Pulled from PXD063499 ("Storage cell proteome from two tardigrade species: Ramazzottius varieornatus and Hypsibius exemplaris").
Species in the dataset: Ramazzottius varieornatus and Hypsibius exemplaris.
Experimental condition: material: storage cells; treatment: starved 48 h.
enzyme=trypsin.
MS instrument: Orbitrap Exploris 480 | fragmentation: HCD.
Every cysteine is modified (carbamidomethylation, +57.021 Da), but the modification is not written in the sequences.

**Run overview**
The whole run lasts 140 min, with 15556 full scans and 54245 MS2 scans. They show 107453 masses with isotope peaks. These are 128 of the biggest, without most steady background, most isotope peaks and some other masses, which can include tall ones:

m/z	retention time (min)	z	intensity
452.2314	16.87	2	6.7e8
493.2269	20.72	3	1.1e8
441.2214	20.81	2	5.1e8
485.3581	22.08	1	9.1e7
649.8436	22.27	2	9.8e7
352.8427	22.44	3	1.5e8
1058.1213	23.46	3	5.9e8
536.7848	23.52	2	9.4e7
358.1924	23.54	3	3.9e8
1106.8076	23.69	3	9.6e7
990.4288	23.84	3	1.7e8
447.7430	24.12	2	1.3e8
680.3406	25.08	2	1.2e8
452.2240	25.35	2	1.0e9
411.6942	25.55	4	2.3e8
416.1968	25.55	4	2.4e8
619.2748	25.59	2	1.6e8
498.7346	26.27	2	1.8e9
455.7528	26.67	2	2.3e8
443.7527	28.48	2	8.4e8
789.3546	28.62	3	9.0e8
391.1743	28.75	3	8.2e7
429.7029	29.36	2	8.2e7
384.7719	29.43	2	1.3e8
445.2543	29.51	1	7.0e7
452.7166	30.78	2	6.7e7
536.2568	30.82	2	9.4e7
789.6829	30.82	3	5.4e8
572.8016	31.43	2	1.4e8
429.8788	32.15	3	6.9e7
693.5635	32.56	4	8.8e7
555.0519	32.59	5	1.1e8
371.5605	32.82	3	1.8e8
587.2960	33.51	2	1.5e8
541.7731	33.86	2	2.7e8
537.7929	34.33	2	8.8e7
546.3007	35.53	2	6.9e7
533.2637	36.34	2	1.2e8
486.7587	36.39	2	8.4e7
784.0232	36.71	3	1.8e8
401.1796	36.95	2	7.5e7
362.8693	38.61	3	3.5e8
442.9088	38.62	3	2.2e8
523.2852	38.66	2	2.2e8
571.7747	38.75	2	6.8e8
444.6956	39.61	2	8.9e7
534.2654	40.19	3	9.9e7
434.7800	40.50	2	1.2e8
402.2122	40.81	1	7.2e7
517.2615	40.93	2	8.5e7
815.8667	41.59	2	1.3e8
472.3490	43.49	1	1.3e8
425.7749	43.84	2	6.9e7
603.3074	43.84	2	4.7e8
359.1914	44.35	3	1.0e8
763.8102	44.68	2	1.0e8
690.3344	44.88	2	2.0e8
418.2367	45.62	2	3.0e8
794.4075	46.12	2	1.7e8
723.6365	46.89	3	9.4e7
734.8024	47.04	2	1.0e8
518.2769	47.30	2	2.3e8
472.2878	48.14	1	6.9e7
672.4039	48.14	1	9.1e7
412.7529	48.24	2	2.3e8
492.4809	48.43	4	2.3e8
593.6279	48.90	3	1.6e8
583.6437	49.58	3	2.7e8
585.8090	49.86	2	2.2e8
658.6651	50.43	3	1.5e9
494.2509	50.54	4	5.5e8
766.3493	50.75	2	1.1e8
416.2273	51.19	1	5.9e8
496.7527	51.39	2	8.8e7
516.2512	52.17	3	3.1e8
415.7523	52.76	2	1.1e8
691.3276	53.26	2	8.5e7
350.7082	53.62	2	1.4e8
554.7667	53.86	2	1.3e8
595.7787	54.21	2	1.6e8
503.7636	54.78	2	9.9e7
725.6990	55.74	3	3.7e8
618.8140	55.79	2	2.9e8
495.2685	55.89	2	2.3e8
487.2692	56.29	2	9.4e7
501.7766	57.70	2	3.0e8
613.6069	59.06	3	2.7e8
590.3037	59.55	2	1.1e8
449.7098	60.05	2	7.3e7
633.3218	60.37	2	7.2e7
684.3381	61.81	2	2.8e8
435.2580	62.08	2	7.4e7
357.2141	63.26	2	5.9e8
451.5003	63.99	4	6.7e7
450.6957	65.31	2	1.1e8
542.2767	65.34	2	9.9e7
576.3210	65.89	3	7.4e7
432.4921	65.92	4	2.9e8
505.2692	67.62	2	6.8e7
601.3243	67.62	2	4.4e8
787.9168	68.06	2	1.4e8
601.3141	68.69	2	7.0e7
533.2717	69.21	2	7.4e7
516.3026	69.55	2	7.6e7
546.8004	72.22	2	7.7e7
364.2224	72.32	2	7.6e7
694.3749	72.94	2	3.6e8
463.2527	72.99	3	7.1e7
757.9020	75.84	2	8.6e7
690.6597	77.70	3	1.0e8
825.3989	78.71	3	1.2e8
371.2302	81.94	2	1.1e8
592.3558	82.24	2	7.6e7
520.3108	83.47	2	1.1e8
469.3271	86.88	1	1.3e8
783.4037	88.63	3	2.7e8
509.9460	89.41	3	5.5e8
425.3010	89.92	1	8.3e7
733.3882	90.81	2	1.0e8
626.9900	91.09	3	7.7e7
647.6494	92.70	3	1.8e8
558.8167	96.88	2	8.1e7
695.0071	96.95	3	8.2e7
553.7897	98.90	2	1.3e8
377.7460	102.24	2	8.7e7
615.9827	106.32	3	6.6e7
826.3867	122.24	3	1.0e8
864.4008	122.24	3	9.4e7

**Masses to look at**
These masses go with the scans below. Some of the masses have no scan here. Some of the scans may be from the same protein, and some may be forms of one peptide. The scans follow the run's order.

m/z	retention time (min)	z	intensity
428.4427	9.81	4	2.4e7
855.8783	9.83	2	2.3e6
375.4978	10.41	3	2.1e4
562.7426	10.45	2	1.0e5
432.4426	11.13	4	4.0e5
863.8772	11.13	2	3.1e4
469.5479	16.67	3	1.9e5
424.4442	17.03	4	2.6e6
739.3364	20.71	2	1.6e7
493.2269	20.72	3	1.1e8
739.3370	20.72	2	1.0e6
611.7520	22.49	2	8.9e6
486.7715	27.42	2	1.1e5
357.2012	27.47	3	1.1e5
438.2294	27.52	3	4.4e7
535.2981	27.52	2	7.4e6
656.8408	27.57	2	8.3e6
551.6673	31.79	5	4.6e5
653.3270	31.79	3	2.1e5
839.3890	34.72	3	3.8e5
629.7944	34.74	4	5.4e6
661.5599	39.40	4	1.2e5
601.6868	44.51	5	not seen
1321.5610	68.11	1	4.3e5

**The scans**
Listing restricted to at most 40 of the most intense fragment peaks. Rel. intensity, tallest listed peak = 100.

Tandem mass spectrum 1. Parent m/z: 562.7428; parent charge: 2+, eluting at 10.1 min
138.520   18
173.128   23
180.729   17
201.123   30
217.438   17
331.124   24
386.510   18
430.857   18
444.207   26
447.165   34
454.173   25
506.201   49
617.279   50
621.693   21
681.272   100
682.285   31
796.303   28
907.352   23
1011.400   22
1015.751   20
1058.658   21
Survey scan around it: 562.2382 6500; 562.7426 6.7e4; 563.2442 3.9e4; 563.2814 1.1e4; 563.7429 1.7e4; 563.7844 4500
Identified fragments: y4 447.165, y6 +PH 681.272, y7 +D 796.303, y9 +SQ 1011.400, y9(2+) 506.201, b2 +LS 201.123, b4 +QD 444.207, y6-CH4SO 617.279, y8-NH3(2+) 454.173, a2 173.128, internal SQD 331.124
Rank 1: LSQDPHHM[Oxidation]GS (95%)
Protein: Uncharacterized protein (RvY_00942-1, A0A1D1UEJ7)

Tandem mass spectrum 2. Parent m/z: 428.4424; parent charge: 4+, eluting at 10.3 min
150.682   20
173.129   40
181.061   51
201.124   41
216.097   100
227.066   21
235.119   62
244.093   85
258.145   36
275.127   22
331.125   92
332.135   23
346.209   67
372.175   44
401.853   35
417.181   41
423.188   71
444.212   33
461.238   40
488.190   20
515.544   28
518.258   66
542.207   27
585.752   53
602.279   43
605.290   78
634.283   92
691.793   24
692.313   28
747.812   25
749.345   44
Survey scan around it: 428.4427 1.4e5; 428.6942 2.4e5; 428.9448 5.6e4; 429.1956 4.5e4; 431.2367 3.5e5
Identified fragments: y3 +AQK 346.209, y4 +D 461.238, y5 +G 518.258, y6 +S 605.290, y8 +GS 749.345, y11(2+) +HHM[Oxidation] 585.752, y12(2+) +P 634.283, y12(3+) 423.188, y13(2+) +D 691.793, b2 +LS 201.124, b4 +QD 444.212, y2-NH3 258.145, y12-CH4SO(2+) 602.279, a2 173.129, internal SQ 216.097, internal PH 235.119, internal QD 244.093, internal HH 275.127, internal SQD 331.125
Rank 1: LSQDPHHM[Oxidation]GSSGDAQK (99%)
Protein: Uncharacterized protein (RvY_00942-1, A0A1D1UEJ7)

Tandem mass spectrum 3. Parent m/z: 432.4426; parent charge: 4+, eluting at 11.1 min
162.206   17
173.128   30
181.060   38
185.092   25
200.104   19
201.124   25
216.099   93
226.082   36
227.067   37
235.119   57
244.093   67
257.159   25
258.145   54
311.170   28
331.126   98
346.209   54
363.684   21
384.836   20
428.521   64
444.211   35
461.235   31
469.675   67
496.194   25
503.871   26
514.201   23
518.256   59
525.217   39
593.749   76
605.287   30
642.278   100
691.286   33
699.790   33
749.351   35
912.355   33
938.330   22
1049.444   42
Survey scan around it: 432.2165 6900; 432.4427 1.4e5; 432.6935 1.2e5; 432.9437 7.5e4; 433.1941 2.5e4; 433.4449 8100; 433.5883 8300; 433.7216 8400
Against scan 2, the neutral mass is about 16.00 Da heavier. Recurring here: that scan's b2, b4, y3, y4, y5, y6 and y8. Shifted by that mass, divided by the ion's charge: scan 2's y11(2+) to 593.749, y12(2+) to 642.278, y12(3+) to 428.521, y13(2+) to 699.790.
Identified fragments: y3 +AQK 346.209, y4 +D 461.235, y5 +G 518.256, y6 +S 605.287, y8 +GS 749.351, y10 +HM[Dioxidation] 1049.444, y10(2+) 525.217, y11(2+) +H 593.749, y12(2+) +P 642.278, y12(3+) 428.521, y13(2+) +D 699.790, b2 +LS 201.124, b4 +QD 444.211, b13(2+) 691.286, y2-H2O 257.159, y2-NH3 258.145, b3-H2O 311.170, a2 173.128, internal AQ 200.104, internal SQ 216.099, internal PH 235.119, internal QD 244.093, internal SQD 331.126
Rank 1: LSQDPHHM[Dioxidation]GSSGDAQK (85%)
Protein: Uncharacterized protein (RvY_00942-1, A0A1D1UEJ7)

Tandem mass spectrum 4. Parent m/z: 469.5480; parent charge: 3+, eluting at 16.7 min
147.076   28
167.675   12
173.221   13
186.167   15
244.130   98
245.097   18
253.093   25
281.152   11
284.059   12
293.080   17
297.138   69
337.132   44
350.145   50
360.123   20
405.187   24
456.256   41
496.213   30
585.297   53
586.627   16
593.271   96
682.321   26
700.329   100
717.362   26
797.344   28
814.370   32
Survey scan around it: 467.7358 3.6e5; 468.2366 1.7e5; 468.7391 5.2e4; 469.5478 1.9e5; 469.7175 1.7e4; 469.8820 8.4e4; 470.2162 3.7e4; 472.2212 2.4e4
Identified fragments: y1 +Q 147.076, y2 +P 244.130, y4 +DH 496.213, y5 +P 593.271, y5(2+) 297.138, b4 456.256, b5 +E 585.297, b6 +D 700.329, b7 +N 814.370, b6-H2O 682.321, b7-NH3 797.344, internal DH 253.093, internal PDH 350.145
Rank 1: VREAEDNPDHPQ (99%)
Protein: Uncharacterized protein (RvY_00942-1, A0A1D1UEJ7)

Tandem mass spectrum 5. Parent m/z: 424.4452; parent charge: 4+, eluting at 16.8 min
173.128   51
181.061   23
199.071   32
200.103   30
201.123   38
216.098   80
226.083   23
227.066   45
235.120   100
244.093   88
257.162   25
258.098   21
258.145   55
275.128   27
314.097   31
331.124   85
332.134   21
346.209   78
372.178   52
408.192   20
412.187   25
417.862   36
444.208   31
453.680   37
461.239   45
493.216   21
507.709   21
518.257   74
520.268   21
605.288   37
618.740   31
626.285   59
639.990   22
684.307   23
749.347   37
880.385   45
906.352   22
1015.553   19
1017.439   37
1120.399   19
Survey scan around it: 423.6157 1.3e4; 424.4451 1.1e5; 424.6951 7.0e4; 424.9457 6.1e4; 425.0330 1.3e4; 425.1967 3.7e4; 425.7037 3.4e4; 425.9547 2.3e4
Relative to scan 2, this peptide measures about 15.99 Da lighter. The peaks in common include that scan's b2, b4, y3, y4, y5, y6 and y8. Shifted by that mass, divided by the ion's charge: that scan's y12(2+) to 626.285, y12(3+) to 417.862.
Identified fragments: y3 +AQK 346.209, y4 +D 461.239, y5 +G 518.257, y6 +S 605.288, y8 +GS 749.347, y9 +M 880.385, y10 +H 1017.439, y12(2+) +PH 626.285, y12(3+) 417.862, b2 +LS 201.123, b4 +QD 444.208, b7(2+) +PHH 408.192, b12(3+) 412.187, y2-H2O 257.162, y2-NH3 258.145, b9-H2O(2+) 493.216, a2 173.128, internal AQ 200.103, internal SQ 216.098, internal PH 235.120, internal QD 244.093, internal HH 275.128, internal SQD 331.124, internal PHH 372.178
Rank 1: LSQDPHHMGSSGDAQK (99%)
Protein: Uncharacterized protein (RvY_00942-1, A0A1D1UEJ7)

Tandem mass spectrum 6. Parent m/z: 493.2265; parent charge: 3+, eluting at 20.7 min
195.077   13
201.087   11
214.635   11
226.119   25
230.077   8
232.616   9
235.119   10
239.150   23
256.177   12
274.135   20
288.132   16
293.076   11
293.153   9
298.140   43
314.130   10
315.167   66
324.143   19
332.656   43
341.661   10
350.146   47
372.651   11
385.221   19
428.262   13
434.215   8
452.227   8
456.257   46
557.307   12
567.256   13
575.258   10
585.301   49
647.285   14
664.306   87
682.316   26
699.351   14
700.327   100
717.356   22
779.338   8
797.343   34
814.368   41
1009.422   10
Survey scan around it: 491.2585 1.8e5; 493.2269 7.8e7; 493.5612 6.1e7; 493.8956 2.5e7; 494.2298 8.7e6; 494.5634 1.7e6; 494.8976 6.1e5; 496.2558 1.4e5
Relative to scan 4, this peptide measures about 71.04 Da heavier. The peaks in common include that scan's b4, b5, b6 and b7. Moved by the same mass, divided by the ion's charge: scan 4's y2 to 315.167 (y3 here), y4 to 567.256 (y5 here), y5 to 664.306 (y6 here), y5(2+) to 332.656 (y6(2+) here).
Identified fragments: y3 +PQA 315.167, y4 +H 452.227, y5 +D 567.256, y6 +P 664.306, y6(2+) 332.656, b2 +VR 256.177, b3 +E 385.221, b4 +A 456.257, b5 +E 585.301, b5(2+) 293.153, b6 +D 700.327, b7 +N 814.368, y2-NH3 201.087, y3-NH3 298.140, y4-H2O 434.215, y6-NH3 647.285, y6-NH3(2+) 324.143, b2-NH3 239.150, b6-H2O 682.316, b6-H2O(2+) 341.661, b7-NH3 797.343, b9-NH3 1009.422, a4 428.262, a5 557.307, internal PQ 226.119, internal DN 230.077, internal HP 235.119, internal PDH 350.146, internal PDHPQ 575.258
Rank 1: VREAEDNPDHPQA (99%)
Protein: Uncharacterized protein (RvY_00942-1, A0A1D1UEJ7)

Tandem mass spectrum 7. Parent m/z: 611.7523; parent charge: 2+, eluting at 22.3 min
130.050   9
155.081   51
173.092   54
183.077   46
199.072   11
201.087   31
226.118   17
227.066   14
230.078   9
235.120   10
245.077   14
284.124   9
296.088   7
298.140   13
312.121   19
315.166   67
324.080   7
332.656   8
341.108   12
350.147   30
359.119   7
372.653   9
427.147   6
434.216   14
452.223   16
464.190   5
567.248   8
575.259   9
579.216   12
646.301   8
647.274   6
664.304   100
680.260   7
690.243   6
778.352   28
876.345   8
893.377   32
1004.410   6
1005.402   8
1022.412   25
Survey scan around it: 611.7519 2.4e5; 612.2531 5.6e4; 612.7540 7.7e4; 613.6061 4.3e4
Against scan 6, this peptide measures about 255.17 Da lighter. Shared peaks include that scan's y3, y4, y5, y6 and y6(2+). Moved by the same mass: that scan's b4 to 201.087 (b2 here).
Identified fragments: y3 +PQA 315.166, y4 +H 452.223, y5 +D 567.248, y5(2+) 284.124, y6 +P 664.304, y6(2+) 332.656, y7 +N 778.352, y8 +D 893.377, y9 +E 1022.412, b2 +EA 201.087, b9 1005.402, y3-NH3 298.140, y4-H2O 434.216, y6-H2O 646.301, y6-NH3 647.274, y8-NH3 876.345, y9-H2O 1004.410, b2-H2O 183.077, b3-H2O 312.121, b4-H2O 427.147, a2 173.092, internal PQ 226.118, internal ED-H2O 227.066, internal DN 230.078, internal HP 235.120, internal ED 245.077, internal EDN-H2O 341.108, internal PDH 350.147, internal EDN 359.119, internal NPDH 464.190, internal PDHPQ 575.259
Rank 1: EAEDNPDHPQA (99%)
Protein: Uncharacterized protein (RvY_00942-1, A0A1D1UEJ7)

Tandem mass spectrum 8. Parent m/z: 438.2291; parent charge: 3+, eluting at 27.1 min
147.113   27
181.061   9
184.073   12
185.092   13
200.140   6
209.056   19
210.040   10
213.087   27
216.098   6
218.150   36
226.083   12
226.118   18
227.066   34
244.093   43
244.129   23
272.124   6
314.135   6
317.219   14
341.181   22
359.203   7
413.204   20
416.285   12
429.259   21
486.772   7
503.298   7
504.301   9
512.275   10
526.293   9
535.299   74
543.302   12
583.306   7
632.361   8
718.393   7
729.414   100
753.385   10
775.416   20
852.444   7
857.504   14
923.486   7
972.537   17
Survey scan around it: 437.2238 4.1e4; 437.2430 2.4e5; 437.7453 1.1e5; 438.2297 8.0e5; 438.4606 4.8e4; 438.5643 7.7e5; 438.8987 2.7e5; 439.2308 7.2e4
Identified fragments: y1 +K 147.113, y2 +A 218.150, y3 +V 317.219, y4 +V 416.285, y6 +SE 632.361, y7 +P 729.414, y8 +K 857.504, y8(2+) 429.259, y9 +D 972.537, y9(2+) 486.772, y10(2+) +P 535.299, b2 +DQ 244.093, y2-H2O 200.140, y10-H2O(2+) 526.293, b2-H2O 226.083, b2-NH3 227.066, a2 216.098, internal PS 185.092, internal PD 213.087, internal QP 226.118, internal DK 244.129, internal PSE 314.135, internal PDK 341.181, internal PSEV 413.204, internal PSEVV 512.275, internal PSEVVA 583.306
Rank 1: DQPDKPSEVVAK (99%)
Protein: Uncharacterized protein (RvY_00942-1, A0A1D1UEJ7)

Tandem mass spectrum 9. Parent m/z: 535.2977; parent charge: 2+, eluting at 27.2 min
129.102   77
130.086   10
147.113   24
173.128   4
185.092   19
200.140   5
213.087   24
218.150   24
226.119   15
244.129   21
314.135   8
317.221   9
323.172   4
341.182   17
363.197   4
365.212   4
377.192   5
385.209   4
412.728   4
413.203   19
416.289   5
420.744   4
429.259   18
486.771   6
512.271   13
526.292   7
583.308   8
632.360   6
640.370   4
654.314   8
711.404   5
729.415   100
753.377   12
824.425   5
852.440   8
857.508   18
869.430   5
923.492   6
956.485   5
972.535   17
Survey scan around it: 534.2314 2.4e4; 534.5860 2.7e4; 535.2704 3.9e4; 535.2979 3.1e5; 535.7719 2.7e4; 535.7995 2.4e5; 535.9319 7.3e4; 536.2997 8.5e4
Compared with scan 8, this peptide measures about 243.08 Da lighter. The two peak together, so the shorter may have broken off the longer in the ion source. Recurring here: scan 8's y3, y4, y6, y7, y8, y8(2+), y9 and y9(2+).
Identified fragments: y1 +K 147.113, y2 +A 218.150, y3 +V 317.221, y4 +V 416.289, y6 +SE 632.360, y7 +P 729.415, y7(2+) 365.212, y8 +K 857.508, y8(2+) 429.259, y9 +D 972.535, y9(2+) 486.771, b2 +PD 213.087, b3 +K 341.182, b6 +PSE 654.314, b7 +V 753.377, b7(2+) 377.192, b8 +V 852.440, b9 +A 923.492, y1-H2O 129.102, y1-NH3 130.086, y2-H2O 200.140, y7-H2O 711.404, y8-NH3(2+) 420.744, b3-H2O 323.172, a2 185.092, parent-H2O(2+) 526.292, internal DK 244.129, internal PSE 314.135, internal PSEV 413.203, internal PSEVV 512.271, internal PSEVVA 583.308
Rank 1: PDKPSEVVAK (99%)
Protein: Uncharacterized protein (RvY_00942-1, A0A1D1UEJ7)

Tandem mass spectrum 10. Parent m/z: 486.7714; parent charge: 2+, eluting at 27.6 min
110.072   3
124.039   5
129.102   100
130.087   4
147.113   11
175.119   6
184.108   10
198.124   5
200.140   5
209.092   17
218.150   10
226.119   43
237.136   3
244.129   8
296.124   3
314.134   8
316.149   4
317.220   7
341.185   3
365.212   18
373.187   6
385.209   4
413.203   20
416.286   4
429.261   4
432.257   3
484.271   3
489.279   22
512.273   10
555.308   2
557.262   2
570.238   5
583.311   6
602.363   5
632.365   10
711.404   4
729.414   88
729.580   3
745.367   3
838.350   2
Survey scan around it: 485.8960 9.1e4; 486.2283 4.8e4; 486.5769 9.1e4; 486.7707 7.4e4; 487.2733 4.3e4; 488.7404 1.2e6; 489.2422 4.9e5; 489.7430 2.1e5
Relative to scan 9, the neutral mass is about 97.05 Da lighter. Shared peaks include scan 9's y1, y2, y3, y4, y6, y7, y7(2+) and y8(2+). Moved by the same mass: scan 9's b3 to 244.129 (b2 here), b6 to 557.262 (b5 here).
Identified fragments: y1 +K 147.113, y2 +A 218.150, y3 +V 317.220, y4 +V 416.286, y6 +SE 632.365, y7 +P 729.414, y7(2+) 365.212, y8(2+) +K 429.261, b2 +DK 244.129, b3 +P 341.185, b5 +SE 557.262, y1-H2O 129.102, y1-NH3 130.087, y2-H2O 200.140, y7-H2O 711.404, b2-H2O 226.119, internal PSE-H2O 296.124, internal PSE 314.134, internal SEV 316.149, internal PSEV 413.203, internal PSEVV 512.273, internal PSEVVA 583.311
Rank 1: DKPSEVVAK (99%)
Protein: Uncharacterized protein (RvY_00942-1, A0A1D1UEJ7)

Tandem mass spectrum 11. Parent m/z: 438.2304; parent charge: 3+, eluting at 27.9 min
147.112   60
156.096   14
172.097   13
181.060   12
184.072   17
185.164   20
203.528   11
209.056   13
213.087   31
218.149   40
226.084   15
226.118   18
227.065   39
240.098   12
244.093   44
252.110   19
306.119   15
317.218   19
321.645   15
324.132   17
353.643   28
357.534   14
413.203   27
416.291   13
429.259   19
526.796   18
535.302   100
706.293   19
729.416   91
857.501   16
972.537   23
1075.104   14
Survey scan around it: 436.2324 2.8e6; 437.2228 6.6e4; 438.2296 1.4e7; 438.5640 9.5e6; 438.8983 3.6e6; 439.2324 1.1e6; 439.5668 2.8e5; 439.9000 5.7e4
The same precursor as scan 8. Shared peaks include that scan's y2, y3, y4, y7, y8, y8(2+), y9 and y10(2+).
Identified fragments: y1 +K 147.112, y2 +A 218.149, y3 +V 317.218, y4 +V 416.291, y7 +PSE 729.416, y8 +K 857.501, y8(2+) 429.259, y9 +D 972.537, y10(2+) +P 535.302, b2 +DQ 244.093, b2-H2O 226.084, b2-NH3 227.065, internal PD 213.087, internal QP 226.118, internal PSEV 413.203
Rank 1: DQPDKPSEVVAK (99%)
Protein: Uncharacterized protein (RvY_00942-1, A0A1D1UEJ7)

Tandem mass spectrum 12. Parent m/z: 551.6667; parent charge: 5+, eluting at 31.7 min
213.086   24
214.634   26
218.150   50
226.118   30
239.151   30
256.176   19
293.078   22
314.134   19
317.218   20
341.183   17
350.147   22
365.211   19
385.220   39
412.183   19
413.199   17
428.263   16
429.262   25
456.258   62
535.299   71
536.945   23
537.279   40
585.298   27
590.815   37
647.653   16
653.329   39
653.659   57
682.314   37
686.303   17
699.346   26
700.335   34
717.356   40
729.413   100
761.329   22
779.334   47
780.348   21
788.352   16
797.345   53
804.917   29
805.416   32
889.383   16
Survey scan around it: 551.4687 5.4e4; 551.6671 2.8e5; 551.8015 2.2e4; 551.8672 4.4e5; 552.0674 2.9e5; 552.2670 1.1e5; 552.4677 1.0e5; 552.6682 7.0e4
Against scan 6, this peptide measures about 1276.64 Da heavier. Shared peaks include that scan's b2, b3, b4, b5 and b6.
Identified fragments: y2 +AK 218.150, y3 +V 317.218, y7 729.413, y7(2+) 365.211, y8(2+) +K 429.262, y10(2+) +PD 535.299, y15(2+) 804.917, y15(3+) 536.945, y18(3+) +PDH 653.329, b2 +VR 256.176, b3 +E 385.220, b4 +A 456.258, b5 +E 585.298, b6 +D 700.335, b7 +N[Ammonia-loss] 797.345, b12(2+) 686.303, b14(2+) +AD 779.334, b21(3+) 780.348, y11-NH3(2+) 590.815, b2-NH3 239.151, b6-H2O 682.314, a4 428.263, internal PD 213.086, internal PQ 226.118, internal PSE 314.134, internal PDK 341.183, internal PDH 350.147, internal PQAD 412.183, y15(3+) 13C 537.279, y18(3+) 13C 653.659, y15(2+) 13C 805.416
Rank 1: VREAEDN[Ammonia-loss]PDHPQADQPDKPSEVVAK (75%)
Protein: Uncharacterized protein (RvY_00942-1, A0A1D1UEJ7), if the peptide is right

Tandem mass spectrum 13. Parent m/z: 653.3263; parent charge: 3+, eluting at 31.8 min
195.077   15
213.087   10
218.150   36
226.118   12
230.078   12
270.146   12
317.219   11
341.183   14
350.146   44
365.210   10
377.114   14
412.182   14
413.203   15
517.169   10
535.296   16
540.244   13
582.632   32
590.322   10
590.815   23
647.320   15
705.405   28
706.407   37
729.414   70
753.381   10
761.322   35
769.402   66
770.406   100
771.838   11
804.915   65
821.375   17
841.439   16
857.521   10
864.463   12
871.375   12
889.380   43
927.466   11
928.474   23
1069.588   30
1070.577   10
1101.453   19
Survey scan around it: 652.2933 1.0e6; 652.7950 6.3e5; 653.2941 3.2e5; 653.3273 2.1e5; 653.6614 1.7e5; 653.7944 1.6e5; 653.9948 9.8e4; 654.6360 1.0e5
Against scan 11, the neutral mass is about 645.29 Da heavier. Recurring here: that scan's y2, y3, y7 and y10(2+). Shifted by that mass: that scan's b2 to 889.380 (b8 here).
Identified fragments: y2 +AK 218.150, y3 +V 317.219, y7 729.414, y7(2+) 365.210, y10 +PDK 1069.588, y10(2+) 535.296, y15(2+) 804.915, y16(3+) +H 582.632, b2 +PD 213.087, b3 +H 350.146, b7 761.322, b8 +Q 889.380, b10 +PD 1101.453, b14(2+) 771.838, b15(2+) +V 821.375, y11-H2O(2+) 590.322, y11-NH3(2+) 590.815, b2-H2O 195.077, b8-H2O 871.375, parent-H2O(3+) 647.320, internal PQ 226.118, internal PDK 341.183, internal PQAD 412.182, internal PSEV 413.203, internal PQADQ 540.244
Rank 1: PDHPQADQPDKPSEVVAK (99%)
Protein: Uncharacterized protein (RvY_00942-1, A0A1D1UEJ7)

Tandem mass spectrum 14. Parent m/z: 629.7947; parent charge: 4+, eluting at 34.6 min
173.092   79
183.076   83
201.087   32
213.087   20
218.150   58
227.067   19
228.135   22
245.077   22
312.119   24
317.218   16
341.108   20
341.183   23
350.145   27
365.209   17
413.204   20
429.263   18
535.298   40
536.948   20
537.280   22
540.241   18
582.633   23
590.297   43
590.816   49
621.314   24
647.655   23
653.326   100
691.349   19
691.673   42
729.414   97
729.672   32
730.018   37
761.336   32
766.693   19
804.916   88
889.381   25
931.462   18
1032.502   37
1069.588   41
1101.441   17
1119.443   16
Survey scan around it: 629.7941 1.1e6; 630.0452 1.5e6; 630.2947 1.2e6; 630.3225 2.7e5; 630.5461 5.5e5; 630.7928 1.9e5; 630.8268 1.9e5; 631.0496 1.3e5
Against scan 13, this peptide measures about 558.19 Da heavier. Shared peaks include scan 13's y2, y3, y7, y7(2+), y10, y10(2+), y15(2+) and y16(3+).
Identified fragments: y2 +AK 218.150, y3 +V 317.218, y7 729.414, y7(2+) 365.209, y8(2+) +K 429.263, y10 +PD 1069.588, y10(2+) 535.298, y15(2+) 804.916, y15(3+) 536.948, y16(3+) +H 582.633, y18(3+) +PD 653.326, b2 +EA 201.087, y11-NH3(2+) 590.816, b2-H2O 183.076, b3-H2O 312.119, a2 173.092, internal PD 213.087, internal ED-H2O 227.067, internal ED 245.077, internal PDK 341.183, internal PDH 350.145, internal PSEV 413.204, internal PQADQ 540.241, y15(3+) 13C 537.280
Rank 1: EAEDNPDHPQADQPDKPSEVVAK (99%)
Protein: Uncharacterized protein (RvY_00942-1, A0A1D1UEJ7)

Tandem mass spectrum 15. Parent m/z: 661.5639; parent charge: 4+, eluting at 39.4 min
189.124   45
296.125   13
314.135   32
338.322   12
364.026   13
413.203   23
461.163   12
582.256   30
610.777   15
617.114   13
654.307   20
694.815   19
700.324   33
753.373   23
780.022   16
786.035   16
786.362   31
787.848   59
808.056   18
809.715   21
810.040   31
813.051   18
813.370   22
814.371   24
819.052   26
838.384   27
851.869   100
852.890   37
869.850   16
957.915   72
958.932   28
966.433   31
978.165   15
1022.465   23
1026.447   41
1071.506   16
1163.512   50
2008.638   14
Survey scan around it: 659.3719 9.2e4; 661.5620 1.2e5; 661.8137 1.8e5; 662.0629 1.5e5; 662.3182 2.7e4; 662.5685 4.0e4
Identified fragments: y2 +VA 189.124, b6 700.324, b7 +N 814.371, b9 +PD 1026.447, b10 +H 1163.512, b10(2+) 582.256, b12(2+) +PQ 694.815, b14(2+) +AD 787.848, b15(2+) +Q 851.869, b17(2+) +PD 957.915, b22(3+) 819.052, internal PSE-H2O 296.125, internal PSE 314.135, internal PSEV 413.203, internal PDKPSE 654.307
Rank 1: VREAEDNPDHPQADQPDKPSEVVA (90%)
Protein: Uncharacterized protein (RvY_00942-1, A0A1D1UEJ7)

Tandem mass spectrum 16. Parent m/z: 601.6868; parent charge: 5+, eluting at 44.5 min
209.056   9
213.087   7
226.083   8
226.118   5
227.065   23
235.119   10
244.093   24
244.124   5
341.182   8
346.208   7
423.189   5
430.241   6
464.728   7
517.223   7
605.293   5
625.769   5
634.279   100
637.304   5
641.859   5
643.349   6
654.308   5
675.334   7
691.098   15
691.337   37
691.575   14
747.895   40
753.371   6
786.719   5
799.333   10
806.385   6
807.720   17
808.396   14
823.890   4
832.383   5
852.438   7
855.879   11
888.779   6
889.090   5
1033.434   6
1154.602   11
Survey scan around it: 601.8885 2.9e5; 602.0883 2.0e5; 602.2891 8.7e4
Relative to scan 2, the neutral mass is about 1293.66 Da heavier. Shared peaks include that scan's y3, y6, y12(2+) and y12(3+).
Identified fragments: y3 +AQK 346.208, y6 +SGD 605.293, y10 1033.434, y10(2+) 517.223, y12(2+) +PH 634.279, y12(3+) 423.189, y15(2+) +SQD 799.333, y16(2+) +L 855.879, y18(3+) +AK 637.304, y23(3+) 807.720, b2 +DQ 244.093, b14(2+) 747.895, y9-CH4SO 832.383, y12-NH3(2+) 625.769, b2-H2O 226.083, b2-NH3 227.065, internal PD 213.087, internal QP 226.118, internal PH 235.119, internal PDK 341.182, internal PDKPSE 654.308
Rank 1: DQPDKPSEVVAKLSQDPHHM[Oxidation]GSSGDAQK (85%)
Protein: Uncharacterized protein (RvY_00942-1, A0A1D1UEJ7)

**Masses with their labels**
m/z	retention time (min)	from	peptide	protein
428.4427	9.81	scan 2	LSQDPHHM[Oxidation]GSSGDAQK	Uncharacterized protein (A0A1D1UEJ7)
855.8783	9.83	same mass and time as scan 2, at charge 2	LSQDPHHM[Oxidation]GSSGDAQK	Uncharacterized protein (A0A1D1UEJ7)
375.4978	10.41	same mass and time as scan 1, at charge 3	LSQDPHHM[Oxidation]GS	Uncharacterized protein (A0A1D1UEJ7)
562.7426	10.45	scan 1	LSQDPHHM[Oxidation]GS	Uncharacterized protein (A0A1D1UEJ7)
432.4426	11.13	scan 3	LSQDPHHM[Dioxidation]GSSGDAQK	Uncharacterized protein (A0A1D1UEJ7)
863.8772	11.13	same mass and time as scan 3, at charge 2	LSQDPHHM[Dioxidation]GSSGDAQK	Uncharacterized protein (A0A1D1UEJ7)
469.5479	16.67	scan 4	VREAEDNPDHPQ	Uncharacterized protein (A0A1D1UEJ7)
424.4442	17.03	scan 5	LSQDPHHMGSSGDAQK	Uncharacterized protein (A0A1D1UEJ7)
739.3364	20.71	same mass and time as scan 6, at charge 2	VREAEDNPDHPQA	Uncharacterized protein (A0A1D1UEJ7)
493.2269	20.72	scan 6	VREAEDNPDHPQA	Uncharacterized protein (A0A1D1UEJ7)
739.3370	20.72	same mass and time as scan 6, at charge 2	VREAEDNPDHPQA	Uncharacterized protein (A0A1D1UEJ7)
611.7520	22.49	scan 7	EAEDNPDHPQA	Uncharacterized protein (A0A1D1UEJ7)
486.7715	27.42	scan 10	DKPSEVVAK	Uncharacterized protein (A0A1D1UEJ7)
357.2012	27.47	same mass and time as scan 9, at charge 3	PDKPSEVVAK	Uncharacterized protein (A0A1D1UEJ7)
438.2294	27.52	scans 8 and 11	DQPDKPSEVVAK	Uncharacterized protein (A0A1D1UEJ7)
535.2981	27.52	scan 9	PDKPSEVVAK	Uncharacterized protein (A0A1D1UEJ7)
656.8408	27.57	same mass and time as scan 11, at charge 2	DQPDKPSEVVAK	Uncharacterized protein (A0A1D1UEJ7)
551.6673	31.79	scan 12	VREAEDN[Ammonia-loss]PDHPQADQPDKPSEVVAK (uncertain)	Uncharacterized protein (A0A1D1UEJ7), if the peptide is right
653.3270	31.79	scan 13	PDHPQADQPDKPSEVVAK	Uncharacterized protein (A0A1D1UEJ7)
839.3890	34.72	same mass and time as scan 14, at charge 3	EAEDNPDHPQADQPDKPSEVVAK	Uncharacterized protein (A0A1D1UEJ7)
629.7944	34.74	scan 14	EAEDNPDHPQADQPDKPSEVVAK	Uncharacterized protein (A0A1D1UEJ7)
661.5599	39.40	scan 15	VREAEDNPDHPQADQPDKPSEVVA	Uncharacterized protein (A0A1D1UEJ7)
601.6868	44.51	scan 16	DQPDKPSEVVAKLSQDPHHM[Oxidation]GSSGDAQK	Uncharacterized protein (A0A1D1UEJ7)
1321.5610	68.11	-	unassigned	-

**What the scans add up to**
- Scans 1, 2, 3, 4, 5, 6, 7, 8, 9, 10, 11, 13, 14, 15 and 16: 12 peptides of Uncharacterized protein (RvY_00942-1, A0A1D1UEJ7). These scans cover residues 104-144 of its 267 residues. Scan 12 may belong here too.